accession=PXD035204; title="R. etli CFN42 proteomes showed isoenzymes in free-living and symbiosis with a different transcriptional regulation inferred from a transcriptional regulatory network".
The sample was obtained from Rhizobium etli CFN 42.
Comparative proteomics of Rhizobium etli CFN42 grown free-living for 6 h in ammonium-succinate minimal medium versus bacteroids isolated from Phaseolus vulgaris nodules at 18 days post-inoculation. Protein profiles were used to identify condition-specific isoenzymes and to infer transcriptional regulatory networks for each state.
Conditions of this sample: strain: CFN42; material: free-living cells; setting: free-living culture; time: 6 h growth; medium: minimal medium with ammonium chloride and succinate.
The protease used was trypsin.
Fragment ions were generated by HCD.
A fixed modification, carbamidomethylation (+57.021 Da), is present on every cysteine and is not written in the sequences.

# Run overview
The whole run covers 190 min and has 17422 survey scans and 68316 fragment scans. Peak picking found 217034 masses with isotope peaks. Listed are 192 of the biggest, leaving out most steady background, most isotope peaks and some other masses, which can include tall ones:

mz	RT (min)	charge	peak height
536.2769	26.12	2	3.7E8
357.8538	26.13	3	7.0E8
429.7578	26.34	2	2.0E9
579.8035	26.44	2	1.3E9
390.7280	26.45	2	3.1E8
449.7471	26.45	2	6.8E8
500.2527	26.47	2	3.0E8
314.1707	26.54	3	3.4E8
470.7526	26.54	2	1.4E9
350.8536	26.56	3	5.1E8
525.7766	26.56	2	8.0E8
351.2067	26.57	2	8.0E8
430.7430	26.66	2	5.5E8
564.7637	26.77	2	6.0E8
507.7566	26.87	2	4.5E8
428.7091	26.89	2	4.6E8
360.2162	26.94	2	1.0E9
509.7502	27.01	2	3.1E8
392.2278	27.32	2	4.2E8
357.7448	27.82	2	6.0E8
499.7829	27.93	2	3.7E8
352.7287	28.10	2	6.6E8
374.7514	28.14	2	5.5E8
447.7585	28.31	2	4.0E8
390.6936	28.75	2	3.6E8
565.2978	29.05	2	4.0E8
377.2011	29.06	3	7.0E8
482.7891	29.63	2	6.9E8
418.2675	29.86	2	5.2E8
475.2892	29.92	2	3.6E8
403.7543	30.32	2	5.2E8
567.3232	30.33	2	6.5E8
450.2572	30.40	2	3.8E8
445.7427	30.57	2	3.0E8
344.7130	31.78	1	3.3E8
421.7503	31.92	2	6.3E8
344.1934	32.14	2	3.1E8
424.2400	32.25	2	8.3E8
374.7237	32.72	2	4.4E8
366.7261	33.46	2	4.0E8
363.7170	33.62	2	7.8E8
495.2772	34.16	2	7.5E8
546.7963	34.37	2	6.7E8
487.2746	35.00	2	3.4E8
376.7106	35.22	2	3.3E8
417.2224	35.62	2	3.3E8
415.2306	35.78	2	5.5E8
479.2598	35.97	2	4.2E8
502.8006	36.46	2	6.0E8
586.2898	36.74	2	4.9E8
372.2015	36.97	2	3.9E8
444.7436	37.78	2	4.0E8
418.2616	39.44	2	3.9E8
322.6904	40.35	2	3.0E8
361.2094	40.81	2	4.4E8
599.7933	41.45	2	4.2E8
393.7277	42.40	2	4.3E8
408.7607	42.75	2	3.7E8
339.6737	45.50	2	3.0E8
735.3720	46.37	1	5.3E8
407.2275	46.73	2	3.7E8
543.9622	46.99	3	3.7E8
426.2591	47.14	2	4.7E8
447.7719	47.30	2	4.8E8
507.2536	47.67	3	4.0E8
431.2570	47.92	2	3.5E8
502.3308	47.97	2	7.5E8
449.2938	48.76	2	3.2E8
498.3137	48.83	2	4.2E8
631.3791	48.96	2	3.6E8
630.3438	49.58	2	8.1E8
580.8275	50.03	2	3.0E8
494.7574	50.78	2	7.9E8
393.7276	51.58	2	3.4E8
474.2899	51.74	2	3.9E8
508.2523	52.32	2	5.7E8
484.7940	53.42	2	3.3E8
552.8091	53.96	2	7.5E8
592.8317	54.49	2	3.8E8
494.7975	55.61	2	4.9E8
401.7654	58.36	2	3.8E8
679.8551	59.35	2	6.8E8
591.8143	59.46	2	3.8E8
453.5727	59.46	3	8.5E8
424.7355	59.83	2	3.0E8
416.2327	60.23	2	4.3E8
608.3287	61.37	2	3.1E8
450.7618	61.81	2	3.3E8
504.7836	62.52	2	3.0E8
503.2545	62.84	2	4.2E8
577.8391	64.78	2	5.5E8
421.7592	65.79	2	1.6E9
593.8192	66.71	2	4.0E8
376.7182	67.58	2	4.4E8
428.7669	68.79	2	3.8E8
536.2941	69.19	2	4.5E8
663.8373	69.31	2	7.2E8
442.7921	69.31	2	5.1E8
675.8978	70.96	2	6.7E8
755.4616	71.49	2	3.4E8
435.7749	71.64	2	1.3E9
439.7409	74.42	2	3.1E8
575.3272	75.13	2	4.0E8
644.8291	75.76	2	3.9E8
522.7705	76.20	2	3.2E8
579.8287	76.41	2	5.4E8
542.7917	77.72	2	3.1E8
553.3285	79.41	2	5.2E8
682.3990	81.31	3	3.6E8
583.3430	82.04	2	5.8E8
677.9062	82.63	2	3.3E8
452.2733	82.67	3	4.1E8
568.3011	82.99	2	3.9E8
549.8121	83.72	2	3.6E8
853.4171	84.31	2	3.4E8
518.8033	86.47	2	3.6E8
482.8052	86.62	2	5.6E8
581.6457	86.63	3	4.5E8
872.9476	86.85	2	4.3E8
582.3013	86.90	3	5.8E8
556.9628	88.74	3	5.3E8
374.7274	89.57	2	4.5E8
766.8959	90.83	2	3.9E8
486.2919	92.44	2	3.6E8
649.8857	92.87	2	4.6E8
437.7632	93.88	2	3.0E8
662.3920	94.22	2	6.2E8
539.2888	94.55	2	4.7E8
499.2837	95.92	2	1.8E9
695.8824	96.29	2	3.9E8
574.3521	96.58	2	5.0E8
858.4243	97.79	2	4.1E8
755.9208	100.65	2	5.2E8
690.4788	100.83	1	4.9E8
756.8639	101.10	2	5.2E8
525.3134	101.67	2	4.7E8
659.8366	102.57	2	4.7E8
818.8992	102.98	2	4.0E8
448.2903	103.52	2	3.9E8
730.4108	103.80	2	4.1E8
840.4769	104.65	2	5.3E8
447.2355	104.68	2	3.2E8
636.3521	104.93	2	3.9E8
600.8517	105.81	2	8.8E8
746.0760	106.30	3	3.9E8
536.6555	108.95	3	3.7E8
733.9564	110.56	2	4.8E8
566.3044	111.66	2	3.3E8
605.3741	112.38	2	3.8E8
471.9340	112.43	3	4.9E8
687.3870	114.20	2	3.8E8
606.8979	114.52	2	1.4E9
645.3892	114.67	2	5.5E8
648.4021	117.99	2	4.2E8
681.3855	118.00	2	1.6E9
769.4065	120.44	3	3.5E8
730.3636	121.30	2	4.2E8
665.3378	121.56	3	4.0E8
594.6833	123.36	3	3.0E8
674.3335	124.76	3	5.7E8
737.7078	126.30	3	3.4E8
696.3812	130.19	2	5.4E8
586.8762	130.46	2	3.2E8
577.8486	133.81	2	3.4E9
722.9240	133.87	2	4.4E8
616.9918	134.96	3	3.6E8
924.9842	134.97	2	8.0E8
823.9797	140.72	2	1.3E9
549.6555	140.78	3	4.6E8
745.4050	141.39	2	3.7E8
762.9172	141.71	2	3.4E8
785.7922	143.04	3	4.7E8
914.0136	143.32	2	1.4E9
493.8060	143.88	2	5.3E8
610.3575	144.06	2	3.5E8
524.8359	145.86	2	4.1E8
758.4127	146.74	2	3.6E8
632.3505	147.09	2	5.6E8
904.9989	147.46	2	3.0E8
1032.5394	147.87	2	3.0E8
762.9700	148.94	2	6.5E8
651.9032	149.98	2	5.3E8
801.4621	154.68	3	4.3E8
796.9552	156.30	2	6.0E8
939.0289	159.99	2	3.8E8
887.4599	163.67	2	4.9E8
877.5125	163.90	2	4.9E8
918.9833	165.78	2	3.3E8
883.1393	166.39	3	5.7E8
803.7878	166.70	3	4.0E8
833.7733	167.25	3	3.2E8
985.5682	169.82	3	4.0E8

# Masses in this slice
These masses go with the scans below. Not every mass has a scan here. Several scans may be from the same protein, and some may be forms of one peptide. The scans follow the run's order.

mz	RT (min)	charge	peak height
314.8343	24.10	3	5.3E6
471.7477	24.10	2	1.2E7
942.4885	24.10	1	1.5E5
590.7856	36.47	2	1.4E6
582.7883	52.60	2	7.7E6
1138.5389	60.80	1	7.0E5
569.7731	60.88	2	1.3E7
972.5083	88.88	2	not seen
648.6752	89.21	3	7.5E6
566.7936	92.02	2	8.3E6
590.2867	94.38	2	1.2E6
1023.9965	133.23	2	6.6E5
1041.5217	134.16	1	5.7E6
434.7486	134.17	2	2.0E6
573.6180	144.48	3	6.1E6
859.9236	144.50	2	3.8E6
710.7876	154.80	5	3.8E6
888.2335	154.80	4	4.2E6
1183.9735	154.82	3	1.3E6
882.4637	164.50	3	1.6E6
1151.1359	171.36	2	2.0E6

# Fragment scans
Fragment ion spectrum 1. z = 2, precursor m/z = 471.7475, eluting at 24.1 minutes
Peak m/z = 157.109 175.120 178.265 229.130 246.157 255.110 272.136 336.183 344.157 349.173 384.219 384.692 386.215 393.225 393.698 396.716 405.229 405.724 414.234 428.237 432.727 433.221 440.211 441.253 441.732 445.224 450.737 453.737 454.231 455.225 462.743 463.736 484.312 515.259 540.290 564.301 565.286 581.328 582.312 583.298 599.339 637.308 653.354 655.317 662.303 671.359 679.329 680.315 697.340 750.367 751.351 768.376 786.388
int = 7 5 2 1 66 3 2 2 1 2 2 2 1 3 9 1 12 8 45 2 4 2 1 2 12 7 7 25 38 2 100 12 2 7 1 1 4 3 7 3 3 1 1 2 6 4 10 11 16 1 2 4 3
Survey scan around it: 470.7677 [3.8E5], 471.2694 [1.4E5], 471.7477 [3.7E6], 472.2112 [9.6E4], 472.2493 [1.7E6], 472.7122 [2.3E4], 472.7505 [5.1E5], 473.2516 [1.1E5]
Fragment annotation: {"175.120": "y1 +R", "246.157": "y2 +A", "515.259": "y5 +PGD", "671.359": "y6 +R", "336.183": "y6(2+)", "414.234": "y7(2+) +R", "272.136": "b2 +DR", "428.237": "b3 +R", "582.312": "b5 +PG", "697.340": "b6 +D", "349.173": "b6(2+)", "768.376": "b7 +A", "384.692": "b7(2+)", "157.109": "y1-H2O", "229.130": "y2-NH3", "344.157": "y3-NH3", "653.354": "y6-H2O", "405.229": "y7-H2O(2+)", "405.724": "y7-NH3(2+)", "255.110": "b2-NH3", "564.301": "b5-H2O", "565.286": "b5-NH3", "679.329": "b6-H2O", "680.315": "b6-NH3", "750.367": "b7-H2O", "751.351": "b7-NH3", "462.743": "prec-H2O(2+)"}
Sequence: DRRPGDAR
Confidence: 99%
Protein: GTPase Der (der, Q2K5L2)

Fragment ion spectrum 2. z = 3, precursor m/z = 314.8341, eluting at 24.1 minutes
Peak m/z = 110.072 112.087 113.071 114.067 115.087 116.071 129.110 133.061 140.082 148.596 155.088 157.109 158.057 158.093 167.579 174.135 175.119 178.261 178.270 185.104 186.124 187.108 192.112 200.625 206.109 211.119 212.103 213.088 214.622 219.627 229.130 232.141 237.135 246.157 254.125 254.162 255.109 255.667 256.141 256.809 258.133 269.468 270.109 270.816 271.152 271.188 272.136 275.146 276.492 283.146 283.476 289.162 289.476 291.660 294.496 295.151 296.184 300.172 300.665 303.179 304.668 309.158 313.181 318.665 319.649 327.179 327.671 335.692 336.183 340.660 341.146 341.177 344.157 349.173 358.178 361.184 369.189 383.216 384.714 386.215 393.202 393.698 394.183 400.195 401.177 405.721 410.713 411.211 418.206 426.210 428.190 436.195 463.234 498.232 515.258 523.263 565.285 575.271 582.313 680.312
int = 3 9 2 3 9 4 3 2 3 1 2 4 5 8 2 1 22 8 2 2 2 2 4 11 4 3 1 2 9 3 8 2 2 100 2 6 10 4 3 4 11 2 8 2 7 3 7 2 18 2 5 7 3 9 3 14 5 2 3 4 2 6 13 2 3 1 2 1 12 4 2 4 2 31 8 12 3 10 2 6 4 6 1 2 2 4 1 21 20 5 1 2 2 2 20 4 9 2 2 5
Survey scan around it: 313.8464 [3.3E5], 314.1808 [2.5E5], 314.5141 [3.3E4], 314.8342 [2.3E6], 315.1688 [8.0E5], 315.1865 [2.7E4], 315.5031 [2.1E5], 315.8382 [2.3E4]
The same neutral mass as scan 1, at another charge and at about the same time. Recurring here: that scan's b2, b5, b6(2+), y1, y2, y5 and y6(2+).
Fragment annotation: {"175.119": "y1 +R", "246.157": "y2 +A", "361.184": "y3 +D", "418.206": "y4 +G", "515.258": "y5 +P", "258.133": "y5(2+)", "336.183": "y6(2+) +R", "276.492": "y7(3+) +R", "272.136": "b2 +DR", "214.622": "b3(2+) +R", "582.313": "b5 +PG", "291.660": "b5(2+)", "349.173": "b6(2+) +D", "157.109": "y1-H2O", "158.093": "y1-NH3", "229.130": "y2-NH3", "344.157": "y3-NH3", "400.195": "y4-H2O", "401.177": "y4-NH3", "498.232": "y5-NH3", "327.179": "y6-H2O(2+)", "327.671": "y6-NH3(2+)", "405.721": "y7-NH3(2+)", "254.125": "b2-H2O", "255.109": "b2-NH3", "411.211": "b3-NH3", "206.109": "b3-NH3(2+)", "565.285": "b5-NH3", "283.146": "b5-NH3(2+)", "680.312": "b6-NH3", "340.660": "b6-NH3(2+)", "309.158": "prec-NH3(3+)", "254.162": "int(RP)", "270.109": "int(PGD)", "341.146": "int(PGDA)", "426.210": "int(RPGD)", "112.087": "imm R-NH3"}
Sequence: DRRPGDAR
Confidence: 98%
Protein: GTPase Der (der, Q2K5L2)

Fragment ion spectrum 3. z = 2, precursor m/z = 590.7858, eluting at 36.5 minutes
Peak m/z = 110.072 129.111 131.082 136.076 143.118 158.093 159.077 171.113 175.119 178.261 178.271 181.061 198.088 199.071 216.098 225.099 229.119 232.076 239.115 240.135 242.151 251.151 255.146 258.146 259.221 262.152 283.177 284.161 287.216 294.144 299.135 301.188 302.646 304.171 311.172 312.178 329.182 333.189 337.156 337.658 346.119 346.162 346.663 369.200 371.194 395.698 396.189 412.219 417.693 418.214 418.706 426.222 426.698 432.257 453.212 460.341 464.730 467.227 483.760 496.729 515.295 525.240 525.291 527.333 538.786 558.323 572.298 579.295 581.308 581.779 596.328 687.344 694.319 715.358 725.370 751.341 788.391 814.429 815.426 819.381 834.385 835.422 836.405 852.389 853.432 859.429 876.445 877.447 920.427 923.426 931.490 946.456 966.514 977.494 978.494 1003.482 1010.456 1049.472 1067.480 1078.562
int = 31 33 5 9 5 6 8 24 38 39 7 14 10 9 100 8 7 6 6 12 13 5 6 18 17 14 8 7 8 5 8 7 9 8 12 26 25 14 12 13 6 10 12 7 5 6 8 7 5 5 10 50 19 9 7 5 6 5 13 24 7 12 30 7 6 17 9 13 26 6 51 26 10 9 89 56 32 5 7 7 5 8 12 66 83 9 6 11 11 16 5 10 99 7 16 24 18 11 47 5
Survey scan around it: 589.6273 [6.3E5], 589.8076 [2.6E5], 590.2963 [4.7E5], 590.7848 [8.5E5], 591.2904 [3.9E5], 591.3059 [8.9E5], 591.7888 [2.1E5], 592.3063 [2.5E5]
Fragment annotation: {"175.119": "y1 +R", "262.152": "y2 +S", "333.189": "y3 +A", "432.257": "y4 +V", "579.295": "y5 +M(ox)", "694.319": "y6 +D", "751.341": "y7 +G", "852.389": "y8 +T", "426.698": "y8(2+)", "923.426": "y9 +A", "1010.456": "y10 +S", "1067.480": "y11 +G", "171.113": "b2 +IG", "258.146": "b3 +S", "329.182": "b4 +A", "158.093": "y1-NH3", "515.295": "y5-CH4SO", "687.344": "y7-CH4SO", "788.391": "y8-CH4SO", "834.385": "y8-H2O", "417.693": "y8-H2O(2+)", "859.429": "y9-CH4SO", "453.212": "y9-H2O(2+)", "946.456": "y10-CH4SO", "496.729": "y10-H2O(2+)", "1003.482": "y11-CH4SO", "1049.472": "y11-H2O", "525.240": "y11-H2O(2+)", "240.135": "b3-H2O", "311.172": "b4-H2O", "412.219": "b5-H2O", "143.118": "a2", "301.188": "a4", "581.779": "prec-H2O(2+)"}
Sequence: IGSATGDM(ox)VASR
Confidence: 99%
Protein: Glucokinase (glk, Q2KDT9)
Probable second peptide in the scan: SQLQEAVGGHR, 2+, precursor 591.31. Ions: b2 216.098, y2 312.178, y3 369.200, y4 426.222, y5 525.291, y6 596.328, y7 725.370, y8 853.432, y9 966.514

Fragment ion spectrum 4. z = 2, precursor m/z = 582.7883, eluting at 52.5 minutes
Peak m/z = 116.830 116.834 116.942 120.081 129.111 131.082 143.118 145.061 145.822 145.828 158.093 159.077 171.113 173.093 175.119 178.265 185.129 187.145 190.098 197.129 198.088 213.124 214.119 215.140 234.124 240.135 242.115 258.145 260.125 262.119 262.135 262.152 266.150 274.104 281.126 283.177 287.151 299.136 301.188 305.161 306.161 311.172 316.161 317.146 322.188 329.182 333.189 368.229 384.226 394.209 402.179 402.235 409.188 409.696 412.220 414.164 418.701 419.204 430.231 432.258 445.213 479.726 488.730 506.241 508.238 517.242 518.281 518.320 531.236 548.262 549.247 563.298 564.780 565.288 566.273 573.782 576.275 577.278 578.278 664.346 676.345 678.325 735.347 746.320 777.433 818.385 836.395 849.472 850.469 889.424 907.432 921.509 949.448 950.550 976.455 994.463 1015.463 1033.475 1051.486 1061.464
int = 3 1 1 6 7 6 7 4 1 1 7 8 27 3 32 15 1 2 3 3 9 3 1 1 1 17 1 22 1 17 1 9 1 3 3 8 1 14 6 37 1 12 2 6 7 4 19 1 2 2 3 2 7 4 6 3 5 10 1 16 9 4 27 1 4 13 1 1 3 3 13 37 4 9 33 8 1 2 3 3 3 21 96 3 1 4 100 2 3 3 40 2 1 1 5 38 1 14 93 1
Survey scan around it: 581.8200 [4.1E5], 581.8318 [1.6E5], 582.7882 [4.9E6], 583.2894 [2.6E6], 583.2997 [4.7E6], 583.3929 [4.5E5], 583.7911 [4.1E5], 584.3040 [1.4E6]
Compared with scan 3, this peptide measures about 15.99 Da lighter. The peaks in common include that scan's b2, b3, b4, y1, y2, y3 and y4. Moved by the same mass, divided by the ion's charge: that scan's y5 to 563.298, y6 to 678.325, y7 to 735.347, y8 to 836.395, y8(2+) to 418.701.
Fragment annotation: {"175.119": "y1 +R", "262.152": "y2 +S", "333.189": "y3 +A", "432.258": "y4 +V", "563.298": "y5 +M", "678.325": "y6 +D", "735.347": "y7 +G", "836.395": "y8 +T", "418.701": "y8(2+)", "907.432": "y9 +A", "994.463": "y10 +S", "1051.486": "y11 +G", "171.113": "b2 +IG", "258.145": "b3 +S", "329.182": "b4 +A", "430.231": "b5 +T", "158.093": "y1-NH3", "316.161": "y3-NH3", "818.385": "y8-H2O", "409.696": "y8-H2O(2+)", "889.424": "y9-H2O", "445.213": "y9-H2O(2+)", "976.455": "y10-H2O", "488.730": "y10-H2O(2+)", "1033.475": "y11-H2O", "517.242": "y11-H2O(2+)", "240.135": "b3-H2O", "311.172": "b4-H2O", "412.220": "b5-H2O", "143.118": "a2", "301.188": "a4", "402.235": "a5", "573.782": "prec-H2O(2+)", "131.082": "int(SA-CO)", "145.061": "int(GS)", "159.077": "int(SA)", "173.093": "int(AT)", "242.115": "int(SAT-H2O)", "260.125": "int(SAT)", "274.104": "int(TGD)", "317.146": "int(GSAT)"}
Sequence: IGSATGDMVASR
Confidence: 99%
Protein: Glucokinase (glk, Q2KDT9)

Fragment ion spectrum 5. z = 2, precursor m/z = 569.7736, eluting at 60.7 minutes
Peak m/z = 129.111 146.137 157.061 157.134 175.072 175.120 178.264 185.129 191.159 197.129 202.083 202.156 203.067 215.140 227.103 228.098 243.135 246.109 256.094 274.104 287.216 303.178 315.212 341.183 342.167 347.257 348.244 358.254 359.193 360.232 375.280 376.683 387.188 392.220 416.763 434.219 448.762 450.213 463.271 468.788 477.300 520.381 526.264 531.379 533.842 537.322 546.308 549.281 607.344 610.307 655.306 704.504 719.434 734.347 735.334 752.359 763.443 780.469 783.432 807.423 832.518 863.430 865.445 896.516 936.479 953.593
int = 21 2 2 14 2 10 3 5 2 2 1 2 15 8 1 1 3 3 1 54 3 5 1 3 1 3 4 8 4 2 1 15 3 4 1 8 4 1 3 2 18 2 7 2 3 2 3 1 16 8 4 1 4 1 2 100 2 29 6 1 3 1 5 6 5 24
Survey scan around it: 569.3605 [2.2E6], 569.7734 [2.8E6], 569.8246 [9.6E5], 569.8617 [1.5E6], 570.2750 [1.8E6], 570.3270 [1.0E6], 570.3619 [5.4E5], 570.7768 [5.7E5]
Fragment annotation: {"175.120": "y1 +R", "526.264": "y4 +SYT", "655.306": "y5 +E", "752.359": "y6 +P", "376.683": "y6(2+)", "865.445": "y7 +L", "936.479": "y8 +A", "203.067": "b2 +SD", "274.104": "b3 +A", "387.188": "b4 +L", "734.347": "y6-H2O", "735.334": "y6-NH3", "256.094": "b3-H2O", "175.072": "a2", "246.109": "a3", "359.193": "a4", "157.134": "int(AL-CO)", "185.129": "int(AL)", "227.103": "int(PE)"}
Sequence: SDALPESYTR
Confidence: 99%
Protein: GTPase Der (der, Q2K5L2)

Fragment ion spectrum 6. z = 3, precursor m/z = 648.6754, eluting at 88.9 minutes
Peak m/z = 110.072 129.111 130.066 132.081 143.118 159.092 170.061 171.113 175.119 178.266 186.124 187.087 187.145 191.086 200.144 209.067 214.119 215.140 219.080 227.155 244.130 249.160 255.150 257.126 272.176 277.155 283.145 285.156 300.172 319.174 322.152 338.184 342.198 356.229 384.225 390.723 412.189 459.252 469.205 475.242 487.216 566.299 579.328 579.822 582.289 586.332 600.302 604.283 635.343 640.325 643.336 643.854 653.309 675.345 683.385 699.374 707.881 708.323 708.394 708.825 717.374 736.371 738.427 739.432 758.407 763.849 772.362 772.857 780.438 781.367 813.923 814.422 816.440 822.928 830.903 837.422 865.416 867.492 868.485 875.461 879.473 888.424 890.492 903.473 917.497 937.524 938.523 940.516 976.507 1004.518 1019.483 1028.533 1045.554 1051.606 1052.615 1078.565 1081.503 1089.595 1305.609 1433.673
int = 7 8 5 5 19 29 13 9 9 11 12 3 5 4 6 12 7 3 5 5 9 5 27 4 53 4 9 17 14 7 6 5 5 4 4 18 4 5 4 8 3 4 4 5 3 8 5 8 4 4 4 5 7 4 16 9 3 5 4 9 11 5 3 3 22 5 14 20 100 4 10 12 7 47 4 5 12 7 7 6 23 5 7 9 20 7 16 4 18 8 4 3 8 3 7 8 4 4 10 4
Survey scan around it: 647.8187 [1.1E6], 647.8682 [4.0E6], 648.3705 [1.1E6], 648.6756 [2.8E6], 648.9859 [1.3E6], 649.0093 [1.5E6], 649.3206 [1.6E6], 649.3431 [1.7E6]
Fragment annotation: {"175.119": "y1 +R", "319.174": "y3 +SG", "586.332": "y6 +PAV", "683.385": "y7 +P", "342.198": "y7(2+)", "780.438": "y8 +P", "390.723": "y8(2+)", "917.497": "y9 +H", "459.252": "y9(2+)", "1045.554": "y10 +Q", "579.822": "y11(2+) +I", "643.854": "y12(2+) +Q", "707.881": "y13(2+) +Q", "758.407": "y14(2+) +T", "822.928": "y15(2+) +E", "879.473": "y16(2+) +L", "300.172": "b2 +WL", "285.156": "y6-NH3(2+)", "1028.533": "y10-NH3", "635.343": "y12-NH3(2+)", "699.374": "y13-NH3(2+)", "813.923": "y15-H2O(2+)", "814.422": "y15-NH3(2+)", "272.176": "a2", "244.130": "int(VSG)", "257.126": "int(QQ)", "487.216": "int(ETQQ)", "110.072": "imm H", "159.092": "imm W"}
Sequence: WLETQQIQHPPPAVSGR
Confidence: 99%
Protein: GTPase Der (der, Q2K5L2)
Probable second peptide in the scan: AVNVQQGDETSVLEHYR, 3+, precursor 648.99. Ions: b2 171.113, y2 338.184, b4 384.225, y3 475.242, y4 604.283, y5 717.374, y6 816.440, y7 903.473, y8 1004.518, y11 1305.609, y12 1433.673

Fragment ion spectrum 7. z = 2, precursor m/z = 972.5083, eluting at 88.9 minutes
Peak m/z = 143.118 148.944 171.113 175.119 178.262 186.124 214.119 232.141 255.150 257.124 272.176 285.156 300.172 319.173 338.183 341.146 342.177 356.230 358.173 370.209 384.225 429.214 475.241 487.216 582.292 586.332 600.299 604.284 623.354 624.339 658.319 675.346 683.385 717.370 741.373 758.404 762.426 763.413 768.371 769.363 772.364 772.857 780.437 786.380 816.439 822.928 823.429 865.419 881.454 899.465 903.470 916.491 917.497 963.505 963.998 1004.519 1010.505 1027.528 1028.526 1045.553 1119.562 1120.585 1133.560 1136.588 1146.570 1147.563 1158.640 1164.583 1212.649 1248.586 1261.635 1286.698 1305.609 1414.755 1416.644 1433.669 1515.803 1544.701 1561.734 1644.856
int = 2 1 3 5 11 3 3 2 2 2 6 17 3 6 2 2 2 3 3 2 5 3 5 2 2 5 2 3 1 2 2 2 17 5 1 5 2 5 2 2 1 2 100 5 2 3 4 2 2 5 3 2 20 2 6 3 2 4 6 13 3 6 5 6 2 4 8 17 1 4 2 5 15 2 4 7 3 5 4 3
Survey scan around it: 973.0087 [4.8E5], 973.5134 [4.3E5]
Same neutral mass as scan 6, at another charge and at about the same time. Recurring here: that scan's y3, y6, y7, y8, y9, y10, y14(2+) and y15(2+).
Fragment annotation: {"175.119": "y1 +R", "232.141": "y2 +G", "319.173": "y3 +S", "586.332": "y6 +PAV", "683.385": "y7 +P", "780.437": "y8 +P", "917.497": "y9 +H", "1045.553": "y10 +Q", "1158.640": "y11 +I", "1286.698": "y12 +Q", "1414.755": "y13 +Q", "1515.803": "y14 +T", "758.404": "y14(2+)", "1644.856": "y15 +E", "822.928": "y15(2+)", "300.172": "b2 +WL", "429.214": "b3 +E", "658.319": "b5 +TQ", "786.380": "b6 +Q", "899.465": "b7 +I", "1027.528": "b8 +Q", "1164.583": "b9 +H", "1261.635": "b10 +P", "762.426": "y8-H2O", "763.413": "y8-NH3", "1028.526": "y10-NH3", "768.371": "b6-H2O", "881.454": "b7-H2O", "1010.505": "b8-NH3", "1146.570": "b9-H2O", "1147.563": "b9-NH3", "272.176": "a2", "1136.588": "a9", "963.505": "prec-H2O(2+)", "963.998": "prec-NH3(2+)", "143.118": "int(AV-CO)", "171.113": "int(AV)", "257.124": "int(QQ)", "358.173": "int(TQQ)", "370.209": "int(QQI)", "487.216": "int(ETQQ)", "823.429": "y15(2+) iso1"}
Sequence: WLETQQIQHPPPAVSGR
Confidence: 99%
Protein: GTPase Der (der, Q2K5L2)

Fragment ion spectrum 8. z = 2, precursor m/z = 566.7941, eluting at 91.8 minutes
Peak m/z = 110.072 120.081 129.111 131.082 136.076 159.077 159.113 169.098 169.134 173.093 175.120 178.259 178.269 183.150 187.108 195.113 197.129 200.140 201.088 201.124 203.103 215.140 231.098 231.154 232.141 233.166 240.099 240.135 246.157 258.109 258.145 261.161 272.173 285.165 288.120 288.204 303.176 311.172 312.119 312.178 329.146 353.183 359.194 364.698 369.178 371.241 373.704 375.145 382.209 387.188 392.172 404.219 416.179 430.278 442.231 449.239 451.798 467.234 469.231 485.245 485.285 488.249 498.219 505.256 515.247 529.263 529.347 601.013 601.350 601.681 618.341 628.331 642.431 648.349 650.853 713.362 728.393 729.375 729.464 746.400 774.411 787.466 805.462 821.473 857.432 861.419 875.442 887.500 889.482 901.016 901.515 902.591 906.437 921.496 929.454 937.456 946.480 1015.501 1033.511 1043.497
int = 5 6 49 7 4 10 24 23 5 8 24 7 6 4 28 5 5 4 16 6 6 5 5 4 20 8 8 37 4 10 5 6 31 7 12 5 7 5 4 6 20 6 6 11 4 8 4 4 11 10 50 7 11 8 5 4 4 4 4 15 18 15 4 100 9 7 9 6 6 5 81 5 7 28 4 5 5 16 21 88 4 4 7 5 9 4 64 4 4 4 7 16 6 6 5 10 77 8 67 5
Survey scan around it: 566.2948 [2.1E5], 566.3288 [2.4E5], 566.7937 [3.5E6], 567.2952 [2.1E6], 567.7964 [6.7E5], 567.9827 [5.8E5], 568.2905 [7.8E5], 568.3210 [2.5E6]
Fragment annotation: {"175.120": "y1 +R", "232.141": "y2 +G", "392.172": "y3 +C", "505.256": "y4 +L", "618.341": "y5 +I", "746.400": "y6 +Q", "373.704": "y6(2+)", "875.442": "y7 +E", "946.480": "y8 +A", "1033.511": "y9 +S", "187.108": "b2 +VS", "258.145": "b3 +A", "387.188": "b4 +E", "515.247": "b5 +Q", "628.331": "b6 +I", "375.145": "y3-NH3", "729.375": "y6-NH3", "857.432": "y7-H2O", "929.454": "y8-NH3", "1015.501": "y9-H2O", "169.098": "b2-H2O", "240.135": "b3-H2O", "369.178": "b4-H2O", "498.219": "b5-NH3", "159.113": "a2", "359.194": "a4", "131.082": "int(SA-CO)", "159.077": "int(SA)", "173.093": "int(AE-CO)", "201.088": "int(AE)", "240.099": "int(EQ-H2O)", "258.109": "int(EQ)", "288.120": "int(SAE)", "329.146": "int(AEQ)", "416.179": "int(SAEQ)", "442.231": "int(AEQI)"}
Sequence: VSAEQILCGR
Confidence: 99%
Protein: Glucokinase (glk, Q2KDT9)

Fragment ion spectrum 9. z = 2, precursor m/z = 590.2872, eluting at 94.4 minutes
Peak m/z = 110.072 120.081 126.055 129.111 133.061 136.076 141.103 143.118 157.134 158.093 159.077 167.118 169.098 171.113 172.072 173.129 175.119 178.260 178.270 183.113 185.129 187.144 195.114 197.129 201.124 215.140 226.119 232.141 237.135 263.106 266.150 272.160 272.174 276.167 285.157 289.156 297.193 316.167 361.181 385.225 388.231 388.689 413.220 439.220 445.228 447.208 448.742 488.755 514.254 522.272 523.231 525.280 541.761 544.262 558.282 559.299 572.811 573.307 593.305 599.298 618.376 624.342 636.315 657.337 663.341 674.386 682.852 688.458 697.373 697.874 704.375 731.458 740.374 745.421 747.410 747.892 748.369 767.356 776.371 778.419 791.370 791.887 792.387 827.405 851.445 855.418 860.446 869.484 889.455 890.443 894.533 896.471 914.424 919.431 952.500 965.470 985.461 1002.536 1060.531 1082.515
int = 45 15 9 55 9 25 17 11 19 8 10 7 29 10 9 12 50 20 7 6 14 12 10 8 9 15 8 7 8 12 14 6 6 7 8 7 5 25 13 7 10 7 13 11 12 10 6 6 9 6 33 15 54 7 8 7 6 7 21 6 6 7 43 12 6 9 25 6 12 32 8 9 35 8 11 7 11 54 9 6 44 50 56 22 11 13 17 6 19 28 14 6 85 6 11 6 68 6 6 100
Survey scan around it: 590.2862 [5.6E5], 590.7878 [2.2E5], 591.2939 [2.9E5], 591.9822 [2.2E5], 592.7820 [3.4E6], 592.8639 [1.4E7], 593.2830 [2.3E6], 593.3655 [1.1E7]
Fragment annotation: {"175.119": "y1 +R", "276.167": "y2 +T", "523.231": "y4 +SC", "636.315": "y5 +I", "767.356": "y6 +M", "914.424": "y7 +F", "985.461": "y8 +A", "1082.515": "y9 +P", "541.761": "y9(2+)", "195.114": "b2 +PP", "266.150": "b3 +A", "413.220": "b4 +F", "544.262": "b5 +M", "158.093": "y1-NH3", "167.118": "a2", "385.225": "a4", "316.167": "int(PAF)", "447.208": "int(PAFM)", "120.081": "imm F"}
Sequence: PPAFMISCTR
Confidence: 99%
Protein: GTPase Der (der, Q2K5L2)

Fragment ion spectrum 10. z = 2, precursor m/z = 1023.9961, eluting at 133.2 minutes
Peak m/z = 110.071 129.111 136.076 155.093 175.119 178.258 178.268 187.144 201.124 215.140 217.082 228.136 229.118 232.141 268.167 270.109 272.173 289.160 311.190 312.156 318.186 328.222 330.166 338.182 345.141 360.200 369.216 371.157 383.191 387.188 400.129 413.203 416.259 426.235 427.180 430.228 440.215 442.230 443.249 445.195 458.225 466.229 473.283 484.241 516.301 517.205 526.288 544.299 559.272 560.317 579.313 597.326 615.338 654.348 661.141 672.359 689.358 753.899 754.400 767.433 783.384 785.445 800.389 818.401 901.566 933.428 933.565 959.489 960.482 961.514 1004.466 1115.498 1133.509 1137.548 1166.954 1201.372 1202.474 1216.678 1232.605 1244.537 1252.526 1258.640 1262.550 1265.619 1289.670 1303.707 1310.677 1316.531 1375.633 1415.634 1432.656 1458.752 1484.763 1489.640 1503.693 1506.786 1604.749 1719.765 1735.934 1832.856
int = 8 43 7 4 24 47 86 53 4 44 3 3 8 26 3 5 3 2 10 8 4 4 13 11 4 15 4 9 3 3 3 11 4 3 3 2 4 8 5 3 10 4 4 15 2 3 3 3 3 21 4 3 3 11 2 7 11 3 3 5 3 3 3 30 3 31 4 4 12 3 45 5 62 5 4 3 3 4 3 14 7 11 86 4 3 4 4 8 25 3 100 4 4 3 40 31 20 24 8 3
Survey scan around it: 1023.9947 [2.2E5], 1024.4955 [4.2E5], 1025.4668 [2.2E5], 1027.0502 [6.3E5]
Fragment annotation: {"175.119": "y1 +R", "232.141": "y2 +G", "360.200": "y3 +Q", "473.283": "y4 +L", "560.317": "y5 +S", "689.358": "y6 +E", "818.401": "y7 +E", "933.428": "y8 +D", "1004.466": "y9 +A", "1133.509": "y10 +E", "1262.550": "y11 +E", "1375.633": "y12 +L", "1432.656": "y13 +G", "1503.693": "y14 +A", "1604.749": "y15 +T", "1719.765": "y16 +D", "1832.856": "y17 +I", "215.140": "b2 +TI", "328.222": "b3 +I", "443.249": "b4 +D", "544.299": "b5 +T", "615.338": "b6 +A", "672.359": "b7 +G", "785.445": "b8 +L", "800.389": "y7-H2O", "1115.498": "y10-H2O", "1244.537": "y11-H2O", "1415.634": "y13-NH3", "526.288": "b5-H2O", "597.326": "b6-H2O", "654.348": "b7-H2O", "767.433": "b8-H2O", "187.144": "a2", "516.301": "a5", "201.124": "int(SL)", "217.082": "int(DT)", "229.118": "int(ID)", "312.156": "int(IDT-H2O)", "330.166": "int(IDT)", "345.141": "int(DTAG)", "458.225": "int(ESLQ)"}
Sequence: TIIDTAGLEEADEESLQGR
Confidence: 99%
Protein: GTPase Der (der, Q2K5L2)

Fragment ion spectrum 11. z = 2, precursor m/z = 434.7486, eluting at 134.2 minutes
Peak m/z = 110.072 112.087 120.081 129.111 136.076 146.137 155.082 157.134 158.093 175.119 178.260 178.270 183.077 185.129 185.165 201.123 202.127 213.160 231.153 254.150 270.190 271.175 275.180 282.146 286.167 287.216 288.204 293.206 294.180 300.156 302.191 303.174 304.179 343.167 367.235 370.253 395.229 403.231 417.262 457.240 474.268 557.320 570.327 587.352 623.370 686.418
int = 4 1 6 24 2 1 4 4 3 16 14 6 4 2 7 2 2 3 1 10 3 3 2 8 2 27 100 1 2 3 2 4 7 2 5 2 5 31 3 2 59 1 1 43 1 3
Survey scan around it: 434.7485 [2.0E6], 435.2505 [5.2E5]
Fragment annotation: {"175.119": "y1 +R", "288.204": "y2 +L", "403.231": "y3 +D", "474.268": "y4 +A", "587.352": "y5 +L", "294.180": "y5(2+)", "686.418": "y6 +V", "183.077": "b2 +(pyro)-QA", "282.146": "b3 +V", "395.229": "b4 +L", "158.093": "y1-NH3", "271.175": "y2-NH3", "457.240": "y4-NH3", "570.327": "y5-NH3", "155.082": "a2", "254.150": "a3", "367.235": "a4", "157.134": "int(LA-CO)", "185.129": "int(LA)", "185.165": "int(VL-CO)", "213.160": "int(VL)", "300.156": "int(LAD)", "112.087": "imm R-NH3"}
Sequence: (pyro)-QAVLADLR
Confidence: 99%
Protein: GTPase Der (der, Q2K5L2)

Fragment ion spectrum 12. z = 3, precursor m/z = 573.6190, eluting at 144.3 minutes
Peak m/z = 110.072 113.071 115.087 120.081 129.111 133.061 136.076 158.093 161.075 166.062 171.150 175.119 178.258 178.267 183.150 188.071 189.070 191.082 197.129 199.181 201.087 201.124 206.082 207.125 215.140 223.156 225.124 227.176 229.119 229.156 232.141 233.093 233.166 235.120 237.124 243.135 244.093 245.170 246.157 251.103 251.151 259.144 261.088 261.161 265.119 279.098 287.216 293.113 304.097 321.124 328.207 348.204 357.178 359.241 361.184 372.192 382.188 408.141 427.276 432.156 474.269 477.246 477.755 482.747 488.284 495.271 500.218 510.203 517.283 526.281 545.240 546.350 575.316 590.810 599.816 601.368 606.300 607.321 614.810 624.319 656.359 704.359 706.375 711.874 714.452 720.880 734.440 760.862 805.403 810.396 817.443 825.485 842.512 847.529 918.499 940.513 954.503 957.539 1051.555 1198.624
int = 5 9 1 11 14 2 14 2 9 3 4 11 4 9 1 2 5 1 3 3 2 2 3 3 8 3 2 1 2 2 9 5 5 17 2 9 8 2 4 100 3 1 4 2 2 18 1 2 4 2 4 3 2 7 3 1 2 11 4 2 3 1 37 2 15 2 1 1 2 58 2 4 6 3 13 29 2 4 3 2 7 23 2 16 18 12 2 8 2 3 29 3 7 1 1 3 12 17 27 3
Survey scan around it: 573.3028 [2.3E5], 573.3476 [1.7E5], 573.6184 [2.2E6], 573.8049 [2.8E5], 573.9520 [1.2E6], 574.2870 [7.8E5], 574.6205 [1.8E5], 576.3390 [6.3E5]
Fragment annotation: {"175.119": "y1 +R", "232.141": "y2 +G", "361.184": "y3 +E", "474.269": "y4 +I", "575.316": "y5 +T", "704.359": "y6 +E", "817.443": "y7 +I", "954.503": "y8 +H", "477.755": "y8(2+)", "1051.555": "y9 +P", "526.281": "y9(2+)", "1198.624": "y10 +F", "599.816": "y10(2+)", "656.359": "y11(2+) +I", "720.880": "y12(2+) +E", "279.098": "b2 +DY", "408.141": "b3 +E", "158.093": "y1-NH3", "590.810": "y10-H2O(2+)", "711.874": "y12-H2O(2+)", "261.088": "b2-H2O", "251.103": "a2", "197.129": "int(TI-H2O)", "207.125": "int(PH-CO)", "215.140": "int(TI)", "223.156": "int(HI-CO)", "225.124": "int(EI-H2O)", "233.166": "int(IF-CO)", "235.120": "int(PH)", "243.135": "int(EI)", "251.151": "int(HI)", "261.161": "int(IF)", "265.119": "int(YE-CO)", "293.113": "int(YE)", "348.204": "int(PHI)", "382.188": "int(FPH)", "477.246": "int(PHIE)", "495.271": "int(IFPH)", "110.072": "imm H", "120.081": "imm F", "136.076": "imm Y"}
Sequence: DYEIFPHIETIEGR
Confidence: 99%
Protein: Glucokinase (glk, Q2KDT9)

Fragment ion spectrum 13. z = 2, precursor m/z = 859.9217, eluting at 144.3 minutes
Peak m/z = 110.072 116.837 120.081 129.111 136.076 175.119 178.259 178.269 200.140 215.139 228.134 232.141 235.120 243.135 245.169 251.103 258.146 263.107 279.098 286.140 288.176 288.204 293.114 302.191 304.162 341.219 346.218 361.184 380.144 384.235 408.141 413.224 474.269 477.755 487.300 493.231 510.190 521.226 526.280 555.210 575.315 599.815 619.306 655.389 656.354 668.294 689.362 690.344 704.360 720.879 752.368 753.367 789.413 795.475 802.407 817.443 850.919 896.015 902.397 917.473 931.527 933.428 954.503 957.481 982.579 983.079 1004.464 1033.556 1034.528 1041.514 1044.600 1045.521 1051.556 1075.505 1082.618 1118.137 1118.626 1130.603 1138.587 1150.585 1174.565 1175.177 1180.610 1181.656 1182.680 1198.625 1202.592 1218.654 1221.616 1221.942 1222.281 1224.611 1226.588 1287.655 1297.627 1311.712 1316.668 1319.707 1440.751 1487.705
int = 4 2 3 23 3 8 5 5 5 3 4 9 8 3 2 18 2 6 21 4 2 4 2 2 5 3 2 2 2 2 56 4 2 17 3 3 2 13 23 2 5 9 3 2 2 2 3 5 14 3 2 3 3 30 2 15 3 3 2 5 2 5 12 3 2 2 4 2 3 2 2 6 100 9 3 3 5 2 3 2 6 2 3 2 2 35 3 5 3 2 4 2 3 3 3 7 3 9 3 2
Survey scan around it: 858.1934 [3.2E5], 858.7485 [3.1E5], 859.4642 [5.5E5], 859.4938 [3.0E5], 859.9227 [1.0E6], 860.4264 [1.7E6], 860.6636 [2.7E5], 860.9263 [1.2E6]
The same neutral mass as scan 12, at another charge and at about the same time. The peaks in common include scan 12's y8, y8(2+), y9, y9(2+), y10, y10(2+), y11(2+) and y12(2+).
Fragment annotation: {"175.119": "y1 +R", "232.141": "y2 +G", "361.184": "y3 +E", "474.269": "y4 +I", "575.315": "y5 +T", "704.360": "y6 +E", "817.443": "y7 +I", "954.503": "y8 +H", "477.755": "y8(2+)", "1051.556": "y9 +P", "526.280": "y9(2+)", "1198.625": "y10 +F", "599.815": "y10(2+)", "1311.712": "y11 +I", "656.354": "y11(2+)", "1440.751": "y12 +E", "720.879": "y12(2+)", "802.407": "y13(2+) +Y", "279.098": "b2 +DY", "408.141": "b3 +E", "521.226": "b4 +I", "668.294": "b5 +F", "1487.705": "b12", "1034.528": "y9-NH3", "1180.610": "y10-H2O", "251.103": "a2", "380.144": "a3", "493.231": "a4", "850.919": "prec-H2O(2+)", "215.139": "int(TI)", "235.120": "int(PH)", "243.135": "int(EI)", "293.114": "int(YE)", "110.072": "imm H", "120.081": "imm F", "136.076": "imm Y"}
Sequence: DYEIFPHIETIEGR
Confidence: 99%
Protein: Glucokinase (glk, Q2KDT9)

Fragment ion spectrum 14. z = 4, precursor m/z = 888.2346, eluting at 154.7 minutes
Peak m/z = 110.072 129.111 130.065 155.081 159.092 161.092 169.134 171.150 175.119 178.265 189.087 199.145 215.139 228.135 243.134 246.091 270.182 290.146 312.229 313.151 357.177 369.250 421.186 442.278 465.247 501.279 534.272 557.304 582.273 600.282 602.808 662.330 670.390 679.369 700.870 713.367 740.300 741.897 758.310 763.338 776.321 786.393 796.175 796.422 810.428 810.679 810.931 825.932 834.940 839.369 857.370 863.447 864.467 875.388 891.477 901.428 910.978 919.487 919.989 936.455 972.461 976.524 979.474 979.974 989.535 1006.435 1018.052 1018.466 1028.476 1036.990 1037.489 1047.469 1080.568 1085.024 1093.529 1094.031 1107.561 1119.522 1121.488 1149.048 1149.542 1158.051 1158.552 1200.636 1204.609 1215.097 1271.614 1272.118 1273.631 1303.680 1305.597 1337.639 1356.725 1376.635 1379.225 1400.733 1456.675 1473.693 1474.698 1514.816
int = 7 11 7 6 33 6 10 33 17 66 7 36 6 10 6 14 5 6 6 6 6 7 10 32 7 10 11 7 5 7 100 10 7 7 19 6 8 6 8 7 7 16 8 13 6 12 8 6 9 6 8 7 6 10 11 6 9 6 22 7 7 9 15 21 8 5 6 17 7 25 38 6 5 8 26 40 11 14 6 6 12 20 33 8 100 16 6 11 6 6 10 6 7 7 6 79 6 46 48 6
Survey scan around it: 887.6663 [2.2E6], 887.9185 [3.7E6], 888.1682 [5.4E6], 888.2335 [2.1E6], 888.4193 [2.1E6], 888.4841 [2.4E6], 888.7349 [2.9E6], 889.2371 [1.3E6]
Fragment annotation: {"175.119": "y1 +R", "442.278": "y4 +LGP", "557.304": "y5 +D", "670.390": "y6 +I", "864.467": "y8 +GH", "1107.561": "y11 +GEG", "1204.609": "y12 +P", "602.808": "y12(2+)", "1303.680": "y13 +V", "1400.733": "y14 +P", "700.870": "y14(2+)", "919.487": "y27(3+)", "810.428": "y33(4+)", "199.145": "b2 +VV", "312.229": "b3 +L", "369.250": "b4 +G", "171.150": "a2", "228.135": "int(GLG)", "270.182": "int(VLG)", "313.151": "int(GPGT)", "110.072": "imm H", "159.092": "imm W", "810.679": "y33(4+) iso1", "810.931": "y33(4+) iso2"}
Sequence: VVLGPGTGLGVGGLVHAQHTWIPVPGEGGHIDLGPR
Confidence: 90%
Protein: Glucokinase (glk, Q2KDT9)

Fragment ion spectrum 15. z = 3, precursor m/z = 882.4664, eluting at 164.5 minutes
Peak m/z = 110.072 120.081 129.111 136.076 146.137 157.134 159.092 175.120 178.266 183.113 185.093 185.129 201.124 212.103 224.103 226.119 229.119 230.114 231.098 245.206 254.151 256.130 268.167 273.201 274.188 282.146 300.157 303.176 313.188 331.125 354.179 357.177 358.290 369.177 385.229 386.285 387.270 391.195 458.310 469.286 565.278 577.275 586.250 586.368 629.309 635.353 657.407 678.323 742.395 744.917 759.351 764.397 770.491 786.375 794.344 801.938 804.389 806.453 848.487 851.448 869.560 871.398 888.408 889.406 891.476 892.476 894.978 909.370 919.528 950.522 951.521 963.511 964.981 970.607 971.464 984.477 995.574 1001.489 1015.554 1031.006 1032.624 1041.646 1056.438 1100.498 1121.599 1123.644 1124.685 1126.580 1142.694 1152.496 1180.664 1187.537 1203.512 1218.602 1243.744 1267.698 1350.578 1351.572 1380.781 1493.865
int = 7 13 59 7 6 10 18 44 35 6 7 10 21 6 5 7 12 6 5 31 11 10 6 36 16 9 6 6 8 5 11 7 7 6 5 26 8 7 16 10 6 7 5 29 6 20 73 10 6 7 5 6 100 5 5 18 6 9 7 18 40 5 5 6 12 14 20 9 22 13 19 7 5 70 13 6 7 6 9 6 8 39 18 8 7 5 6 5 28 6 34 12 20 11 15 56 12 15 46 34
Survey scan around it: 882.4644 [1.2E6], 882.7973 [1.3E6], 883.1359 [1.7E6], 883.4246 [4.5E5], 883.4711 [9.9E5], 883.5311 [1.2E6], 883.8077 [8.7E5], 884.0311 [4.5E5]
Fragment annotation: no assignments
Sequence: no reliable match

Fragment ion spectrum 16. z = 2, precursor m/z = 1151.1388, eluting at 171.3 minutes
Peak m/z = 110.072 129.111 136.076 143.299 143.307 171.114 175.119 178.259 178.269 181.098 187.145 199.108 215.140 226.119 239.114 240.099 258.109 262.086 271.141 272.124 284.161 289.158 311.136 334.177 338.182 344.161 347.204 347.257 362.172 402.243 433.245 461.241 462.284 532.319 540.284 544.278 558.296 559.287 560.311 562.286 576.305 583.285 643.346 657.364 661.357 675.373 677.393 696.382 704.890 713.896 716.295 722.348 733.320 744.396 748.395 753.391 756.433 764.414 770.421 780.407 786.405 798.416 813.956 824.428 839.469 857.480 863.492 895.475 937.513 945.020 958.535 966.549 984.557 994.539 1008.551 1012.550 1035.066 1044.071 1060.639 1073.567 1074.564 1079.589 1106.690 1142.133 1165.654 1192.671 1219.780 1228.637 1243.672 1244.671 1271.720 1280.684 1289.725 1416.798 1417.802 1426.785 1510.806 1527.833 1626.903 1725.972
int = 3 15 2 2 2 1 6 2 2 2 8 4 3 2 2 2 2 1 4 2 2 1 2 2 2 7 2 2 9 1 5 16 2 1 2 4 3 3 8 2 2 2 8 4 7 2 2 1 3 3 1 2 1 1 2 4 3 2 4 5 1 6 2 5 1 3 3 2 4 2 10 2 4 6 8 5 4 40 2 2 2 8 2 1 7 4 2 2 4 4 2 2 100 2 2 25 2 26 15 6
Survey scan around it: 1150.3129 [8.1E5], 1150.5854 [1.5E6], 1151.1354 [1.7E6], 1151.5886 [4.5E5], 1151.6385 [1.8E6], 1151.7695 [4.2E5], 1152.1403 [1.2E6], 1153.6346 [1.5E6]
Fragment annotation: {"175.119": "y1 +R", "583.285": "y5", "753.391": "y7 +GL", "824.428": "y8 +A", "937.513": "y9 +L", "1008.551": "y10 +A", "1079.589": "y11 +A", "1192.671": "y12 +L", "1289.725": "y13 +P", "1426.785": "y14 +H", "713.896": "y14(2+)", "1527.833": "y15 +T", "764.414": "y15(2+)", "1626.903": "y16 +V", "813.956": "y16(2+)", "1725.972": "y17 +V", "863.492": "y17(2+)", "945.020": "y18(2+) +Y", "1044.071": "y20(2+) +PT", "215.140": "b2 +TI", "576.305": "b5 +PTY", "675.373": "b6 +V", "1012.550": "b9 +VTH", "1271.720": "y13-H2O", "704.890": "y14-H2O(2+)", "1510.806": "y15-NH3", "1035.066": "y20-H2O(2+)", "558.296": "b5-H2O", "657.364": "b6-H2O", "756.433": "b7-H2O", "857.480": "b8-H2O", "994.539": "b9-H2O", "187.145": "a2", "984.557": "a9", "1142.133": "prec-H2O(2+)", "171.114": "int(GL)", "181.098": "int(PT-H2O)", "199.108": "int(PT)", "239.114": "int(TH)", "338.182": "int(VTH)", "344.161": "int(PTY-H2O)", "362.172": "int(PTY)", "461.241": "int(PTYV)", "560.311": "int(PTYVV)", "661.357": "int(PTYVVT)", "110.072": "imm H", "136.076": "imm Y"}
Sequence: TIPTYVVTHPLAALAGLSSYAR
Confidence: 99%
Protein: Glucokinase (glk, Q2KDT9)

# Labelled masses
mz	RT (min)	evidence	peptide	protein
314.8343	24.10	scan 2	DRRPGDAR	der
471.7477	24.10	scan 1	DRRPGDAR	der
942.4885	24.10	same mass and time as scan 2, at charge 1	DRRPGDAR	der
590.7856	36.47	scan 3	IGSATGDM(ox)VASR	glk
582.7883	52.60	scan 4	IGSATGDMVASR	glk
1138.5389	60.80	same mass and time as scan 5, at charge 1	SDALPESYTR	der
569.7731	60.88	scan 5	SDALPESYTR	der
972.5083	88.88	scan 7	WLETQQIQHPPPAVSGR	der
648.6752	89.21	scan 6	WLETQQIQHPPPAVSGR	der
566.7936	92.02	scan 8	VSAEQILCGR	glk
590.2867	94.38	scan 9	PPAFMISCTR	der
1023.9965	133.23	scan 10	TIIDTAGLEEADEESLQGR	der
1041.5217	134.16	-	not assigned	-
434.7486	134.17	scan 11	(pyro)-QAVLADLR	der
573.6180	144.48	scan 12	DYEIFPHIETIEGR	glk
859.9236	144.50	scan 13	DYEIFPHIETIEGR	glk
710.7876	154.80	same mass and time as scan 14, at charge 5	VVLGPGTGLGVGGLVHAQHTWIPVPGEGGHIDLGPR	glk
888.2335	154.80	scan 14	VVLGPGTGLGVGGLVHAQHTWIPVPGEGGHIDLGPR	glk
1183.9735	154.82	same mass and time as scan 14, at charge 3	VVLGPGTGLGVGGLVHAQHTWIPVPGEGGHIDLGPR	glk
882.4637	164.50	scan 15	not assigned	-
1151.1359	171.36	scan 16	TIPTYVVTHPLAALAGLSSYAR	glk

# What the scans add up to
- Scans 1, 2, 5, 6, 7, 9, 10 and 11: 6 peptides of GTPase Der (der, Q2K5L2). These scans cover residues 39-46, 53-71, 330-337, 389-405 and 419-438 of its 473 residues.
- Scans 3, 4, 8, 12, 13, 14 and 16: 5 peptides of Glucokinase (glk, Q2KDT9). These scans cover residues 130-177, 181-204 and 304-325 of its 341 residues.